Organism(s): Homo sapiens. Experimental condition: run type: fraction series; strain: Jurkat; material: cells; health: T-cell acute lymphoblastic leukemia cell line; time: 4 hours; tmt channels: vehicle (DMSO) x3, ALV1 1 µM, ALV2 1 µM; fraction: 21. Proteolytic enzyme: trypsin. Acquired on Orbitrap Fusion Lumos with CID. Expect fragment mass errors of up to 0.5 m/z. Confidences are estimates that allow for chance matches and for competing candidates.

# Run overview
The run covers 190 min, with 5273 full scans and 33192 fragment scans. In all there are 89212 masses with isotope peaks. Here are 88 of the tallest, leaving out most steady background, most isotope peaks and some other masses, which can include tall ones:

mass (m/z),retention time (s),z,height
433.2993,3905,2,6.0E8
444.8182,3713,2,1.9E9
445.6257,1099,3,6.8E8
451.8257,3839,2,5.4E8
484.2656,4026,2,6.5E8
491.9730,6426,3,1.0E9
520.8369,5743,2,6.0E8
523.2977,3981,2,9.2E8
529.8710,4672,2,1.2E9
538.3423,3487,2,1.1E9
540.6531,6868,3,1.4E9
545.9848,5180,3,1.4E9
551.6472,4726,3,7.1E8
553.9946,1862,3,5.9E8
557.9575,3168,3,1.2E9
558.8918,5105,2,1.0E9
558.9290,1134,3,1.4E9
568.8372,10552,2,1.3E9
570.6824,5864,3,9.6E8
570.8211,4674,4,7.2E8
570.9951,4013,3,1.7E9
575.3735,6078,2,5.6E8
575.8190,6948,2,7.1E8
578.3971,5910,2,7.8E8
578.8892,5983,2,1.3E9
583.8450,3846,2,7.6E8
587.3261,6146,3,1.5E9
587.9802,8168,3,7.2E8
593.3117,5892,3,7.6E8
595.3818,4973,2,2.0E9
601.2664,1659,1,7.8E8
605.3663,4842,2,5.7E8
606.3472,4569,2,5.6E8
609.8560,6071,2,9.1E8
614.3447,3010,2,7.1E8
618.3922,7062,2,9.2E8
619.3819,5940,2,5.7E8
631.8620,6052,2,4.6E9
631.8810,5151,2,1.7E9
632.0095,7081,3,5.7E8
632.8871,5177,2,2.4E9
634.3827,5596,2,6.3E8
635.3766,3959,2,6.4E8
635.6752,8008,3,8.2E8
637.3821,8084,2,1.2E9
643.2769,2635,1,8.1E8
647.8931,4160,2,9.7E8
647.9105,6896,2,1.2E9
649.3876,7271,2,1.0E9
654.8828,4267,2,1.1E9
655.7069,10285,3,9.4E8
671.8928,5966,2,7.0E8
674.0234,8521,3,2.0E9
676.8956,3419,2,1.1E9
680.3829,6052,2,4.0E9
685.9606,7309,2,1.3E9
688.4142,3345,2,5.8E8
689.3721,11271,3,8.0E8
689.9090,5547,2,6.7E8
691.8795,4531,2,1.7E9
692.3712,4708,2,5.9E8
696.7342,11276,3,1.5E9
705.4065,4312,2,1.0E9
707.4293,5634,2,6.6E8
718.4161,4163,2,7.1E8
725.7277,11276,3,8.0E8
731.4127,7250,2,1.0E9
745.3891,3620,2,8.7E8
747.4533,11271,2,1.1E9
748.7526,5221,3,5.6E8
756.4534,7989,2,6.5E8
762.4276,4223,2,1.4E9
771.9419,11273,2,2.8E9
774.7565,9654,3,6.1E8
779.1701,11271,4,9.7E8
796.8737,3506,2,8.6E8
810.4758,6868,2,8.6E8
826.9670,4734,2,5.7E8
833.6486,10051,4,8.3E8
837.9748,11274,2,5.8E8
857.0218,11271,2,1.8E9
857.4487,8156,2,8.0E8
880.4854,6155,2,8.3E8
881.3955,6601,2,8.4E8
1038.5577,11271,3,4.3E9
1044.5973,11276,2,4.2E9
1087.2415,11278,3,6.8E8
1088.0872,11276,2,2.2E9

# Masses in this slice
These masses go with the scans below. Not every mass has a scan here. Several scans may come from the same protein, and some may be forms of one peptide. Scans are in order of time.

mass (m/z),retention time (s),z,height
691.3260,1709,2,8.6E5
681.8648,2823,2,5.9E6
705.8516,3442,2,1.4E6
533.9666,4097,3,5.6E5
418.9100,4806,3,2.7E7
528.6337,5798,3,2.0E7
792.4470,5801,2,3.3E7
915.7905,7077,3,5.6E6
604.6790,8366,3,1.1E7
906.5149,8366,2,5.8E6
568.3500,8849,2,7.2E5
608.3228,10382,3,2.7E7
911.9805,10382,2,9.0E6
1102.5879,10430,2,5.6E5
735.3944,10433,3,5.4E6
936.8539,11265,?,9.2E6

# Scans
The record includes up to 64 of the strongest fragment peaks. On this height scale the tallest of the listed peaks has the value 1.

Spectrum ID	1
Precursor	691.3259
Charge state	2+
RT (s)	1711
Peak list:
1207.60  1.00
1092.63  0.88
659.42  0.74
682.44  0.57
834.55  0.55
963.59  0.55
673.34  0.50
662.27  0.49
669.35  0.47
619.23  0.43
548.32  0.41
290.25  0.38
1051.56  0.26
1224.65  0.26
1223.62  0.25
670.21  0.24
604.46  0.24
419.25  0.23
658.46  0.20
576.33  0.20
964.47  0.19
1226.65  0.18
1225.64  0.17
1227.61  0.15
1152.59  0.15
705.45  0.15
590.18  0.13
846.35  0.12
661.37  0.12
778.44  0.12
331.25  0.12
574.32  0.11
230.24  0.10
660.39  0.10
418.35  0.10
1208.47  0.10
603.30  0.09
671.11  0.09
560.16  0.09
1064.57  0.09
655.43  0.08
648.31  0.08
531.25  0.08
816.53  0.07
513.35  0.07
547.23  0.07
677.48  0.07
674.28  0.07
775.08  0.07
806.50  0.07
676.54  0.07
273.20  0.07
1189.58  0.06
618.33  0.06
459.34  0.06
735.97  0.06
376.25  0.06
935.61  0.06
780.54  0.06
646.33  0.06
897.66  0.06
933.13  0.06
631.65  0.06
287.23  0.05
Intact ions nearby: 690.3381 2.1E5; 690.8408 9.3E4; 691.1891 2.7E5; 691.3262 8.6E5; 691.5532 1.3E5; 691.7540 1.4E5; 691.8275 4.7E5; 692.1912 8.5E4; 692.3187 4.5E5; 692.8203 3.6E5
Suggested sequence: [TMT6plex]-TSWTEEEDR
Probability correct: 0.99
From: Transcriptional activator Myb (MYB, P10242)
Identified fragments: 273.20 y2-NH3, 290.25 y2, 331.25 b1, 418.35 b2, 419.25 y3, 531.25 y4-NH3, 548.32 y4, 576.33 a3, 604.46 b3, 682.44 precursor-H2O^2, 705.45 b4, 778.44 y6, 806.50 a5, 816.53 b5-H2O, 834.55 b5, 935.61 a6, 963.59 b6, 964.47 y7, 1051.56 y8, 1064.57 a7, 1092.63 b7, 1189.58 b8-H2O, 1207.60 b8, 1208.47 b8 M+1

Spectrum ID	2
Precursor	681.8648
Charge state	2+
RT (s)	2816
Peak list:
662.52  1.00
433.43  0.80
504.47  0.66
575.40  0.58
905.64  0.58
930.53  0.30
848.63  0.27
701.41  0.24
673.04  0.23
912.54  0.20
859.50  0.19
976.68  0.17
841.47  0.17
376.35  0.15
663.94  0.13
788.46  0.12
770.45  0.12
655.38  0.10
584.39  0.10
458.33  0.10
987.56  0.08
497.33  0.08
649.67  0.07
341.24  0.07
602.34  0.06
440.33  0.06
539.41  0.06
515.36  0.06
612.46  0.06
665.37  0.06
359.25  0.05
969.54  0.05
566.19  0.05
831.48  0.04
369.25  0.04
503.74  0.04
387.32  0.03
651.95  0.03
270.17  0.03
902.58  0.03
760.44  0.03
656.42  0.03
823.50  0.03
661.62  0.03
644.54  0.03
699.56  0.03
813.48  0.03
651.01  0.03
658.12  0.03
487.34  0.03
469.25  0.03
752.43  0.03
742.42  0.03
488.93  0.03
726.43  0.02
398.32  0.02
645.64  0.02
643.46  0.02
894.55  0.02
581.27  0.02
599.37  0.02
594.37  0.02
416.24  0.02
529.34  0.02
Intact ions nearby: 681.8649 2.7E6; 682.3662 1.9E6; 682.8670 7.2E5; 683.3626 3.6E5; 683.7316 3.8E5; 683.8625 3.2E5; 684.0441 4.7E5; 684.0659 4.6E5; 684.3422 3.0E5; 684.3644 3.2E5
Suggested sequence: VDATAGWSAAGK[TMT6plex]
Probability correct: 0.99
From: Cleavage and polyadenylation specificity factor subunit 1 (CPSF1, Q10570)
Identified fragments: 359.25 a4, 369.25 b4-H2O, 376.35 y1, 387.32 b4, 433.43 y2, 440.33 b5-H2O, 458.33 b5, 497.33 b6-H2O, 504.47 y3, 515.36 b6, 539.41 y9^2, 575.40 y4, 644.54 y5-H2O, 662.52 y5, 673.04 precursor-H2O^2, 701.41 b7, 760.44 a8, 770.45 b8-H2O, 788.46 b8, 841.47 b9-H2O, 848.63 y6, 859.50 b9, 902.58 a10, 905.64 y7, 912.54 b10-H2O, 930.53 b10, 969.54 b11-H2O, 976.68 y8, 987.56 b11

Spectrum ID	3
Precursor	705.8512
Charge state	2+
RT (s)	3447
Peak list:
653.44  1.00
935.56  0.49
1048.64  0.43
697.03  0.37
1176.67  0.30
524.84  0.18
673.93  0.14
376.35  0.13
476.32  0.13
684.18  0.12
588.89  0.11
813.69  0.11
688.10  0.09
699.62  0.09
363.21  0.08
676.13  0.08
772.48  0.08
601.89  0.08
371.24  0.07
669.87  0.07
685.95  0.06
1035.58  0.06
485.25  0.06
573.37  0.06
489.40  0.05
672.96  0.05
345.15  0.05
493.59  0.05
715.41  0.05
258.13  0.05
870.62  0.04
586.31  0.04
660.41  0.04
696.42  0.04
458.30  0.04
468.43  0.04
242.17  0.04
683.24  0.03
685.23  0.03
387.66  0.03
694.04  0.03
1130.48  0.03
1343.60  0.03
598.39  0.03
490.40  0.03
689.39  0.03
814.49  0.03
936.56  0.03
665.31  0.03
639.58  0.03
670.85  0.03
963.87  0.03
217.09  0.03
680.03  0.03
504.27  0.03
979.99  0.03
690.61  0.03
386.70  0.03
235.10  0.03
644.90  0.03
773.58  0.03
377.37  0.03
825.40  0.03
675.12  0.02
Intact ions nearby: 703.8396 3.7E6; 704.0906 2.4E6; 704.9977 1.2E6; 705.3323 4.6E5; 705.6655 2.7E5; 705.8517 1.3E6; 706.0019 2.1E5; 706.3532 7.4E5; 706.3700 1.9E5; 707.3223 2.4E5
Suggested sequence: [TMT6plex]-VEQEGYLQES
Probability correct: 0.99
From: Transcriptional activator Myb (MYB, P10242)
Identified fragments: 217.09 y2-H2O, 235.10 y2, 345.15 y3-H2O, 363.21 y3, 476.32 y4, 586.31 b3, 696.42 y6, 697.03 precursor-H2O^2, 715.41 b4, 772.48 b5, 773.58 b5 M+1, 825.40 y7, 935.56 b6, 1048.64 b7, 1176.67 b8

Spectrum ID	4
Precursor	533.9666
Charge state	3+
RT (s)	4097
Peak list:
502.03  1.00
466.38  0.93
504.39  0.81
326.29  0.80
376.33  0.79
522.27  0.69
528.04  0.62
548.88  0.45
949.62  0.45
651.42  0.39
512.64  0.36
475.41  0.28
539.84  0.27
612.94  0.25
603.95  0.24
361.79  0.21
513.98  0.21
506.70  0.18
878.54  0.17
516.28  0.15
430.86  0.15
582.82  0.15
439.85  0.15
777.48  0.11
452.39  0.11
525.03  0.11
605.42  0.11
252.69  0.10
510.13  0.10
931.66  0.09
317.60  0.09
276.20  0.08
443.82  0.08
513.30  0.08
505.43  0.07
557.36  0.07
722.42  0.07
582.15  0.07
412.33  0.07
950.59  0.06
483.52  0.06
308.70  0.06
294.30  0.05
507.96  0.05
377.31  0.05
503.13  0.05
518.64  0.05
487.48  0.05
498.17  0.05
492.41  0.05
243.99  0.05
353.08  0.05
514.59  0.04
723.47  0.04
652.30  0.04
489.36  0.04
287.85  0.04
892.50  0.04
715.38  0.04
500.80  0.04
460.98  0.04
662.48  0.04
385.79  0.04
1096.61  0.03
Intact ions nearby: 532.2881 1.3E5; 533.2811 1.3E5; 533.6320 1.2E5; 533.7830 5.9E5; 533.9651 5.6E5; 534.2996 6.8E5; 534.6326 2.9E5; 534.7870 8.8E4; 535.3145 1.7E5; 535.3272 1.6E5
Suggested sequence: [TMT6plex]-YVLGDTAM[Oxidation]QK[TMT6plex]
Probability correct: 0.99
From: Ubiquitin-like modifier-activating enzyme 6 (UBA6, A0AVT1)
Identified fragments: 252.69 y2^2, 326.29 y3^2, 361.79 y4^2, 376.33 y1, 377.31 y1 M+1, 412.33 y5^2, 430.86 b6-H2O^2, 439.85 b6^2, 466.38 b7-H2O^2, 475.41 b7^2, 492.41 b2, 504.39 y2, 505.43 y2 M+1, 528.04 precursor-H2O^3, 539.84 b8-H2O^2, 548.88 b8^2, 603.95 b9-H2O^2, 605.42 b3, 612.94 b9^2, 651.42 y3, 652.30 y3 M+1, 662.48 b4, 722.42 y4, 723.47 y4 M+1, 777.48 b5, 878.54 b6, 949.62 b7, 950.59 b7 M+1, 1096.61 b8

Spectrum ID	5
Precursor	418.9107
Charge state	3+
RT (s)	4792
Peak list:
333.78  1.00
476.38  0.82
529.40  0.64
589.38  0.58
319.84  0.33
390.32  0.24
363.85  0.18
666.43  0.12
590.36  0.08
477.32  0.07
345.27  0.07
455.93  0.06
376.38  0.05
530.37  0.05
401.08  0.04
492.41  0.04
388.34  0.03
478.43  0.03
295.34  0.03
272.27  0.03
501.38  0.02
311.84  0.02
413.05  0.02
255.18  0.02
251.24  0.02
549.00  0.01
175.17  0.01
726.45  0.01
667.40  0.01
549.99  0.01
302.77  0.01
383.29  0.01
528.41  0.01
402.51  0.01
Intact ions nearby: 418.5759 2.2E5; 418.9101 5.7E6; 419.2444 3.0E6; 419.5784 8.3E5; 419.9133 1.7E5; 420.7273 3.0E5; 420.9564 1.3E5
Suggested sequence: [TMT6plex]-DALHLGFPR
Probability correct: 0.99
From: mRNA decay activator protein ZFP36L2 (ZFP36L2, P47974)
Identified fragments: 272.27 y2, 295.34 y5^2, 333.78 b4^2, 345.27 b1, 363.85 y6^2, 388.34 a2, 390.32 b5^2, 455.93 y8^2, 476.38 y4, 477.32 y4 M+1, 492.41 b7^2, 501.38 a3, 529.40 b3, 530.37 b3 M+1, 589.38 y5, 590.36 y5 M+1, 666.43 b4, 667.40 b4 M+1, 726.45 y6

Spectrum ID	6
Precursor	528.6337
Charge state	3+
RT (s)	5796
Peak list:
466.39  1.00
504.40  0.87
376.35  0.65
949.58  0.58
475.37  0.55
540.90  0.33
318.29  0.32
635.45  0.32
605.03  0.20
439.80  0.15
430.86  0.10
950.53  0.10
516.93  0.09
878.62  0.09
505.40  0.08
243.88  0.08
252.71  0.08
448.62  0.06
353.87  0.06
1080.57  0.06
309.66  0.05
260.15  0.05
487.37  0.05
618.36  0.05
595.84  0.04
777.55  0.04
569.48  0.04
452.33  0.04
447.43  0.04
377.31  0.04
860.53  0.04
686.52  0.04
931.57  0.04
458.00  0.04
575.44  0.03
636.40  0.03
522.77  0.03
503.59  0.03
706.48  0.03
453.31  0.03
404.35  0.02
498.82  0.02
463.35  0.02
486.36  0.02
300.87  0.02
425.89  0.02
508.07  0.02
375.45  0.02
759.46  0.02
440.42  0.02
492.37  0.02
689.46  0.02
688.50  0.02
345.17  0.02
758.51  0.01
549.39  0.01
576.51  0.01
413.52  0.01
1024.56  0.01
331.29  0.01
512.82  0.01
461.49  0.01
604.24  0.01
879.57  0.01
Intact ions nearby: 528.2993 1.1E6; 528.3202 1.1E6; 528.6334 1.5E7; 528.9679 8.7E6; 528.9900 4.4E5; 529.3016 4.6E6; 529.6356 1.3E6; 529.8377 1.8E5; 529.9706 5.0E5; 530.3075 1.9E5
Against scan 4, this peptide measures about 16.00 Da lighter. Shared peaks include that scan's b5, b6, b6^2, b7, b7^2, y1, y2 and y2^2. Moved by the same mass, divided by the ion's charge: scan 4's b8 to 1080.57, b8^2 to 540.90, b9^2 to 605.03, y3 to 635.45, y3^2 to 318.29.
Suggested sequence: [TMT6plex]-YVLGDTAMQK[TMT6plex]
Probability correct: 0.99
From: Ubiquitin-like modifier-activating enzyme 6 (UBA6, A0AVT1)
Identified fragments: 243.88 y2-H2O^2, 252.71 y2^2, 318.29 y3^2, 353.87 y4^2, 376.35 y1, 377.31 y1 M+1, 404.35 y5^2, 430.86 b6-H2O^2, 439.80 b6^2, 466.39 b7-H2O^2, 475.37 b7^2, 486.36 y2-H2O, 487.37 y2-NH3, 492.37 b2, 504.40 y2, 505.40 y2 M+1, 540.90 b8^2, 605.03 b9^2, 618.36 y3-NH3, 635.45 y3, 636.40 y3 M+1, 706.48 y4, 777.55 b5, 860.53 b6-H2O, 878.62 b6, 879.57 b6 M+1, 931.57 b7-H2O, 949.58 b7, 950.53 b7 M+1, 1080.57 b8

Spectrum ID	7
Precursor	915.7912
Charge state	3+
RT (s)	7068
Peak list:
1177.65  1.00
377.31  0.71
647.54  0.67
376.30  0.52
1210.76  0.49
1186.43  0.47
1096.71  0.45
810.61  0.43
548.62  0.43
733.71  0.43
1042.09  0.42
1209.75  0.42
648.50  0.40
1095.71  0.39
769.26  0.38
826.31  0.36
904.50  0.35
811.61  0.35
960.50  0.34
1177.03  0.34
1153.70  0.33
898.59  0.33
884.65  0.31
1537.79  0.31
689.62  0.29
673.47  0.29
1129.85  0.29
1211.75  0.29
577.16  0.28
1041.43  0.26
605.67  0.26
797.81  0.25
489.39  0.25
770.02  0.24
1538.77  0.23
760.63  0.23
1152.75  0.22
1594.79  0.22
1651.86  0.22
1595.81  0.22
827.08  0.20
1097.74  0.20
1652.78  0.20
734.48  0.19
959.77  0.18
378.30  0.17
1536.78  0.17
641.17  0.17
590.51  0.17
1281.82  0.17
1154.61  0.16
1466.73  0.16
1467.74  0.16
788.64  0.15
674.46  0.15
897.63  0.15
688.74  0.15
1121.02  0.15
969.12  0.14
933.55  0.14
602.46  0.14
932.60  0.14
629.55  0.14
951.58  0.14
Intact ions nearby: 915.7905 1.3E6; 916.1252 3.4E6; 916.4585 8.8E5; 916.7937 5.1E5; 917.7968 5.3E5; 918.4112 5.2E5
Suggested sequence: [TMT6plex]-FPGAAN[Deamidated]GSSC[Carbamidomethyl]GSAAAGGPTSYGTLK[TMT6plex]
Probability correct: 0.90
From: mRNA decay activator protein ZFP36L2 (ZFP36L2, P47974)
Identified fragments: 376.30 y1, 377.31 b1, 378.30 b1 M+1, 489.39 y2, 548.62 y8^2, 577.16 y9^2, 590.51 y3, 602.46 b4, 605.67 y10^2, 629.55 y4-H2O, 641.17 y11^2, 647.54 y4, 673.47 b5, 674.46 b5 M+1, 733.71 b14^2, 769.26 b15^2, 788.64 b16-H2O^2 or b6, 797.81 b16^2, 810.61 y5, 826.31 b17^2, 897.63 y6, 932.60 b8, 959.77 b20-H2O^2, 1095.71 y8, 1152.75 y9, 1209.75 y10, 1536.78 b15

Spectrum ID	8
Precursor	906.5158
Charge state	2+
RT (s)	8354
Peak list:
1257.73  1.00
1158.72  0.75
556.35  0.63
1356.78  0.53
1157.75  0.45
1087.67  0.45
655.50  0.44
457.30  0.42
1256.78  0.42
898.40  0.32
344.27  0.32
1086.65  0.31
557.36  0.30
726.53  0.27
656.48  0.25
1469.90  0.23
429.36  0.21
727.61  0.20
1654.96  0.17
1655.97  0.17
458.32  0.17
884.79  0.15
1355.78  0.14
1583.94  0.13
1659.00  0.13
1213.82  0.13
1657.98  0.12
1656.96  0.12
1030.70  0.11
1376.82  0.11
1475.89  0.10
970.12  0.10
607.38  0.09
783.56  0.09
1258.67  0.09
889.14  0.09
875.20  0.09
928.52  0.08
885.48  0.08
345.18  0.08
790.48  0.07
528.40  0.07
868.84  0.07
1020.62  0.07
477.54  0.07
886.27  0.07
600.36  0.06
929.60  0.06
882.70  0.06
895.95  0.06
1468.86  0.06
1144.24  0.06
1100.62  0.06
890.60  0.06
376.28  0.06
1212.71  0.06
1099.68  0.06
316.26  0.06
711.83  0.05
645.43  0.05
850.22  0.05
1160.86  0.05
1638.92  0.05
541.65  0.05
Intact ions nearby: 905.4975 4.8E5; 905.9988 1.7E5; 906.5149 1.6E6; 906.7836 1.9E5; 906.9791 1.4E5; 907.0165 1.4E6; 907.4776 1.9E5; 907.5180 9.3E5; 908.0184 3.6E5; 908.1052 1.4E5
Suggested sequence: [TMT6plex]-NLVVAGTSQLYVYR
Probability correct: 0.99
From: Cleavage and polyadenylation specificity factor subunit 1 (CPSF1, Q10570)
Identified fragments: 316.26 a1, 344.27 b1, 429.36 a2, 457.30 b2, 458.32 b2 M+1, 528.40 a3, 556.35 b3, 557.36 b3 M+1, 600.36 y4, 655.50 b4, 656.48 b4 M+1, 726.53 b5, 783.56 b6, 884.79 b7, 898.40 precursor-NH3^2, 928.52 y7, 1086.65 y9, 1099.68 b9, 1157.75 y10, 1212.71 b10, 1256.78 y11, 1355.78 y12, 1468.86 y13

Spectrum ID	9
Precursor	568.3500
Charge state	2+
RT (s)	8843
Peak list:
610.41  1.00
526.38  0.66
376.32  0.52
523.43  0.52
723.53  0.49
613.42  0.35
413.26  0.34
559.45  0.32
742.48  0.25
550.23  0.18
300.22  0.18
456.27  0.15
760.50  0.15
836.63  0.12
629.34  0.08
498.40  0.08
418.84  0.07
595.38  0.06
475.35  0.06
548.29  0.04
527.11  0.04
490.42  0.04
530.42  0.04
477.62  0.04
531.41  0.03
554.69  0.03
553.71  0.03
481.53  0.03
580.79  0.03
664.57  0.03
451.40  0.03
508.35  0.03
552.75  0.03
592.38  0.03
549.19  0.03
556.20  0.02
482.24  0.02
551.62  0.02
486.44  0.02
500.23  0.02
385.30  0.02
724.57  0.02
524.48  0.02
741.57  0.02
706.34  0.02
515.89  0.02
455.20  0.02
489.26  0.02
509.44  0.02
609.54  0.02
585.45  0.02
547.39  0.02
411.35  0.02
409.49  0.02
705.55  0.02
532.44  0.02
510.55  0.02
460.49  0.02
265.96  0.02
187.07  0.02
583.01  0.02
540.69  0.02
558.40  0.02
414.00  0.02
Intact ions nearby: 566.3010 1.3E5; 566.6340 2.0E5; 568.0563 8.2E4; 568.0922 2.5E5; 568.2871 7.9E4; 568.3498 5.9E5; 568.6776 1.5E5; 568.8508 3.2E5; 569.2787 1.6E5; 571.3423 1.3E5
Suggested sequence: DALLLSFK[TMT6plex]
Probability correct: 0.99
From: Cleavage and polyadenylation specificity factor subunit 1 (CPSF1, Q10570)
Identified fragments: 300.22 b3, 376.32 y1, 385.30 a4, 413.26 b4, 418.84 y5^2, 475.35 y6^2, 498.40 a5, 508.35 b5-H2O, 523.43 y2, 524.48 y2 M+1, 526.38 b5, 559.45 precursor-H2O^2, 592.38 y3-H2O, 595.38 b6-H2O, 610.41 y3, 613.42 b6, 723.53 y4, 724.57 y4 M+1, 742.48 b7-H2O, 760.50 b7, 836.63 y5

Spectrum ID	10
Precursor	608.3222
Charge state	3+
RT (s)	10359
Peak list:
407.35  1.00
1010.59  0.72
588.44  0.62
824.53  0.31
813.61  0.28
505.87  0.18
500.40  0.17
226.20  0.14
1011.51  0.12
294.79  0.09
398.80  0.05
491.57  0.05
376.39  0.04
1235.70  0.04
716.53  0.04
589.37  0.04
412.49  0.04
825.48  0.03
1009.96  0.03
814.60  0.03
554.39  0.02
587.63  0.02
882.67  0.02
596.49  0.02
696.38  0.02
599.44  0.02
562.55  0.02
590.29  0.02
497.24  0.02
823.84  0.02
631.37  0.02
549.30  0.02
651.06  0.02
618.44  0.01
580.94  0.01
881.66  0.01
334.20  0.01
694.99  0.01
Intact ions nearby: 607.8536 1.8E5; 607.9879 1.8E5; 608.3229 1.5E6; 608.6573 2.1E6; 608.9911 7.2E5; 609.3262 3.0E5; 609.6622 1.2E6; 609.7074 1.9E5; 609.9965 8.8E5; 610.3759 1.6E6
Suggested sequence: [TMT6plex]-GFDFQWPQPDK[TMT6plex]
Probability correct: 0.99
From: Regulator of nonsense transcripts 1 (UPF1, Q92900)
Identified fragments: 294.79 y3^2, 376.39 y1, 407.35 y5^2, 500.40 y6^2, 505.87 b6^2, 554.39 b7^2, 588.44 y3, 589.37 y3 M+1, 696.38 b4, 716.53 y4, 813.61 y5, 814.60 y5 M+1, 824.53 b5, 825.48 b5 M+1, 1010.59 b6, 1011.51 b6 M+1, 1235.70 b8

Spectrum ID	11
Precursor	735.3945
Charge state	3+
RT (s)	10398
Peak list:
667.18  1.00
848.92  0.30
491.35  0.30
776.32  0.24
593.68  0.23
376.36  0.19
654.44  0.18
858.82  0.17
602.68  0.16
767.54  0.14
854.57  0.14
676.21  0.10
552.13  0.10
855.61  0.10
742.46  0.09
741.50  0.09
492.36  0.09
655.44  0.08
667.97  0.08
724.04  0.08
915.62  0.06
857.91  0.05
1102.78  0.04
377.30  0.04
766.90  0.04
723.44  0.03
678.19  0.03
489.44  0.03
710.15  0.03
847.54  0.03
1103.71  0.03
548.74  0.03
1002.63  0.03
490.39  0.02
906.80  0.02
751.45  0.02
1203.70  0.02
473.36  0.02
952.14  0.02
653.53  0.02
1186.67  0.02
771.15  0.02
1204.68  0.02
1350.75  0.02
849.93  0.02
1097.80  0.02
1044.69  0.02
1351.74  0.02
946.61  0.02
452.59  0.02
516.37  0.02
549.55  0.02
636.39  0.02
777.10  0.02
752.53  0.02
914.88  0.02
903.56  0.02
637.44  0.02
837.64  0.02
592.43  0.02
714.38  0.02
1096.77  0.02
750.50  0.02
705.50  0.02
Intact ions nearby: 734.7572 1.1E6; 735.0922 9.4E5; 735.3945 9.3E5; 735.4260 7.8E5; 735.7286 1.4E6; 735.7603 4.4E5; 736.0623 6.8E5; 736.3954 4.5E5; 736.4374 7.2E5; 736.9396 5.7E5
Suggested sequence: [TMT6plex]-ITLDC[Carbamidomethyl]AQATFISYDK[TMT6plex]
Probability correct: 0.99
From: Cleavage and polyadenylation specificity factor subunit 1 (CPSF1, Q10570)
Identified fragments: 376.36 y1, 377.30 y1 M+1, 473.36 y2-H2O, 491.35 y2, 492.36 y2 M+1, 552.13 y7^2 or b8^2, 593.68 b9-H2O^2, 602.68 b9^2, 654.44 y3, 655.44 y3 M+1, 667.18 b10-H2O^2, 676.21 b10^2, 741.50 y4, 776.32 b12^2, 848.92 b13-H2O^2, 854.57 y5, 855.61 y5 M+1, 903.56 b6, 1186.67 b9-NH3, 1203.70 b9, 1204.68 b9 M+1, 1350.75 b10, 1351.74 b10 M+1

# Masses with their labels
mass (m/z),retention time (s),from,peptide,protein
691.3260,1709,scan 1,[TMT6plex]-TSWTEEEDR,MYB
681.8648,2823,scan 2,VDATAGWSAAGK[TMT6plex],CPSF1
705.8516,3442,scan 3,[TMT6plex]-VEQEGYLQES,MYB
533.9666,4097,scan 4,[TMT6plex]-YVLGDTAM[Oxidation]QK[TMT6plex],UBA6
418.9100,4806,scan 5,[TMT6plex]-DALHLGFPR,ZFP36L2
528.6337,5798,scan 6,[TMT6plex]-YVLGDTAMQK[TMT6plex],UBA6
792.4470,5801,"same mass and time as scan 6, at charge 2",[TMT6plex]-YVLGDTAMQK[TMT6plex],UBA6
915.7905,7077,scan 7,[TMT6plex]-FPGAAN[Deamidated]GSSC[Carbamidomethyl]GSAAAGGPTSYGTLK[TMT6plex],ZFP36L2
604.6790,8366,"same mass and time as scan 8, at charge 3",[TMT6plex]-NLVVAGTSQLYVYR,CPSF1
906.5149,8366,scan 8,[TMT6plex]-NLVVAGTSQLYVYR,CPSF1
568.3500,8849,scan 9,DALLLSFK[TMT6plex],CPSF1
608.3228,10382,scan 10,[TMT6plex]-GFDFQWPQPDK[TMT6plex],UPF1
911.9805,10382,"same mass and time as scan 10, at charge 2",[TMT6plex]-GFDFQWPQPDK[TMT6plex],UPF1
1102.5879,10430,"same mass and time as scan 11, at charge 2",[TMT6plex]-ITLDC[Carbamidomethyl]AQATFISYDK[TMT6plex],CPSF1
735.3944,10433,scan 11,[TMT6plex]-ITLDC[Carbamidomethyl]AQATFISYDK[TMT6plex],CPSF1
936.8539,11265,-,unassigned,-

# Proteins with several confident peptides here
- Scans 1 and 3: 2 peptides of Transcriptional activator Myb (MYB, P10242). These scans cover residues 145-153 and 193-202 of its 640 residues.
- Scans 2, 8, 9 and 11: 4 peptides of Cleavage and polyadenylation specificity factor subunit 1 (CPSF1, Q10570). These scans cover residues 29-42, 92-99, 320-334 and 424-435 of its 1443 residues.
- Scans 5 and 7: 2 peptides of mRNA decay activator protein ZFP36L2 (ZFP36L2, P47974). These scans cover residues 78-102 and 240-248 of its 494 residues.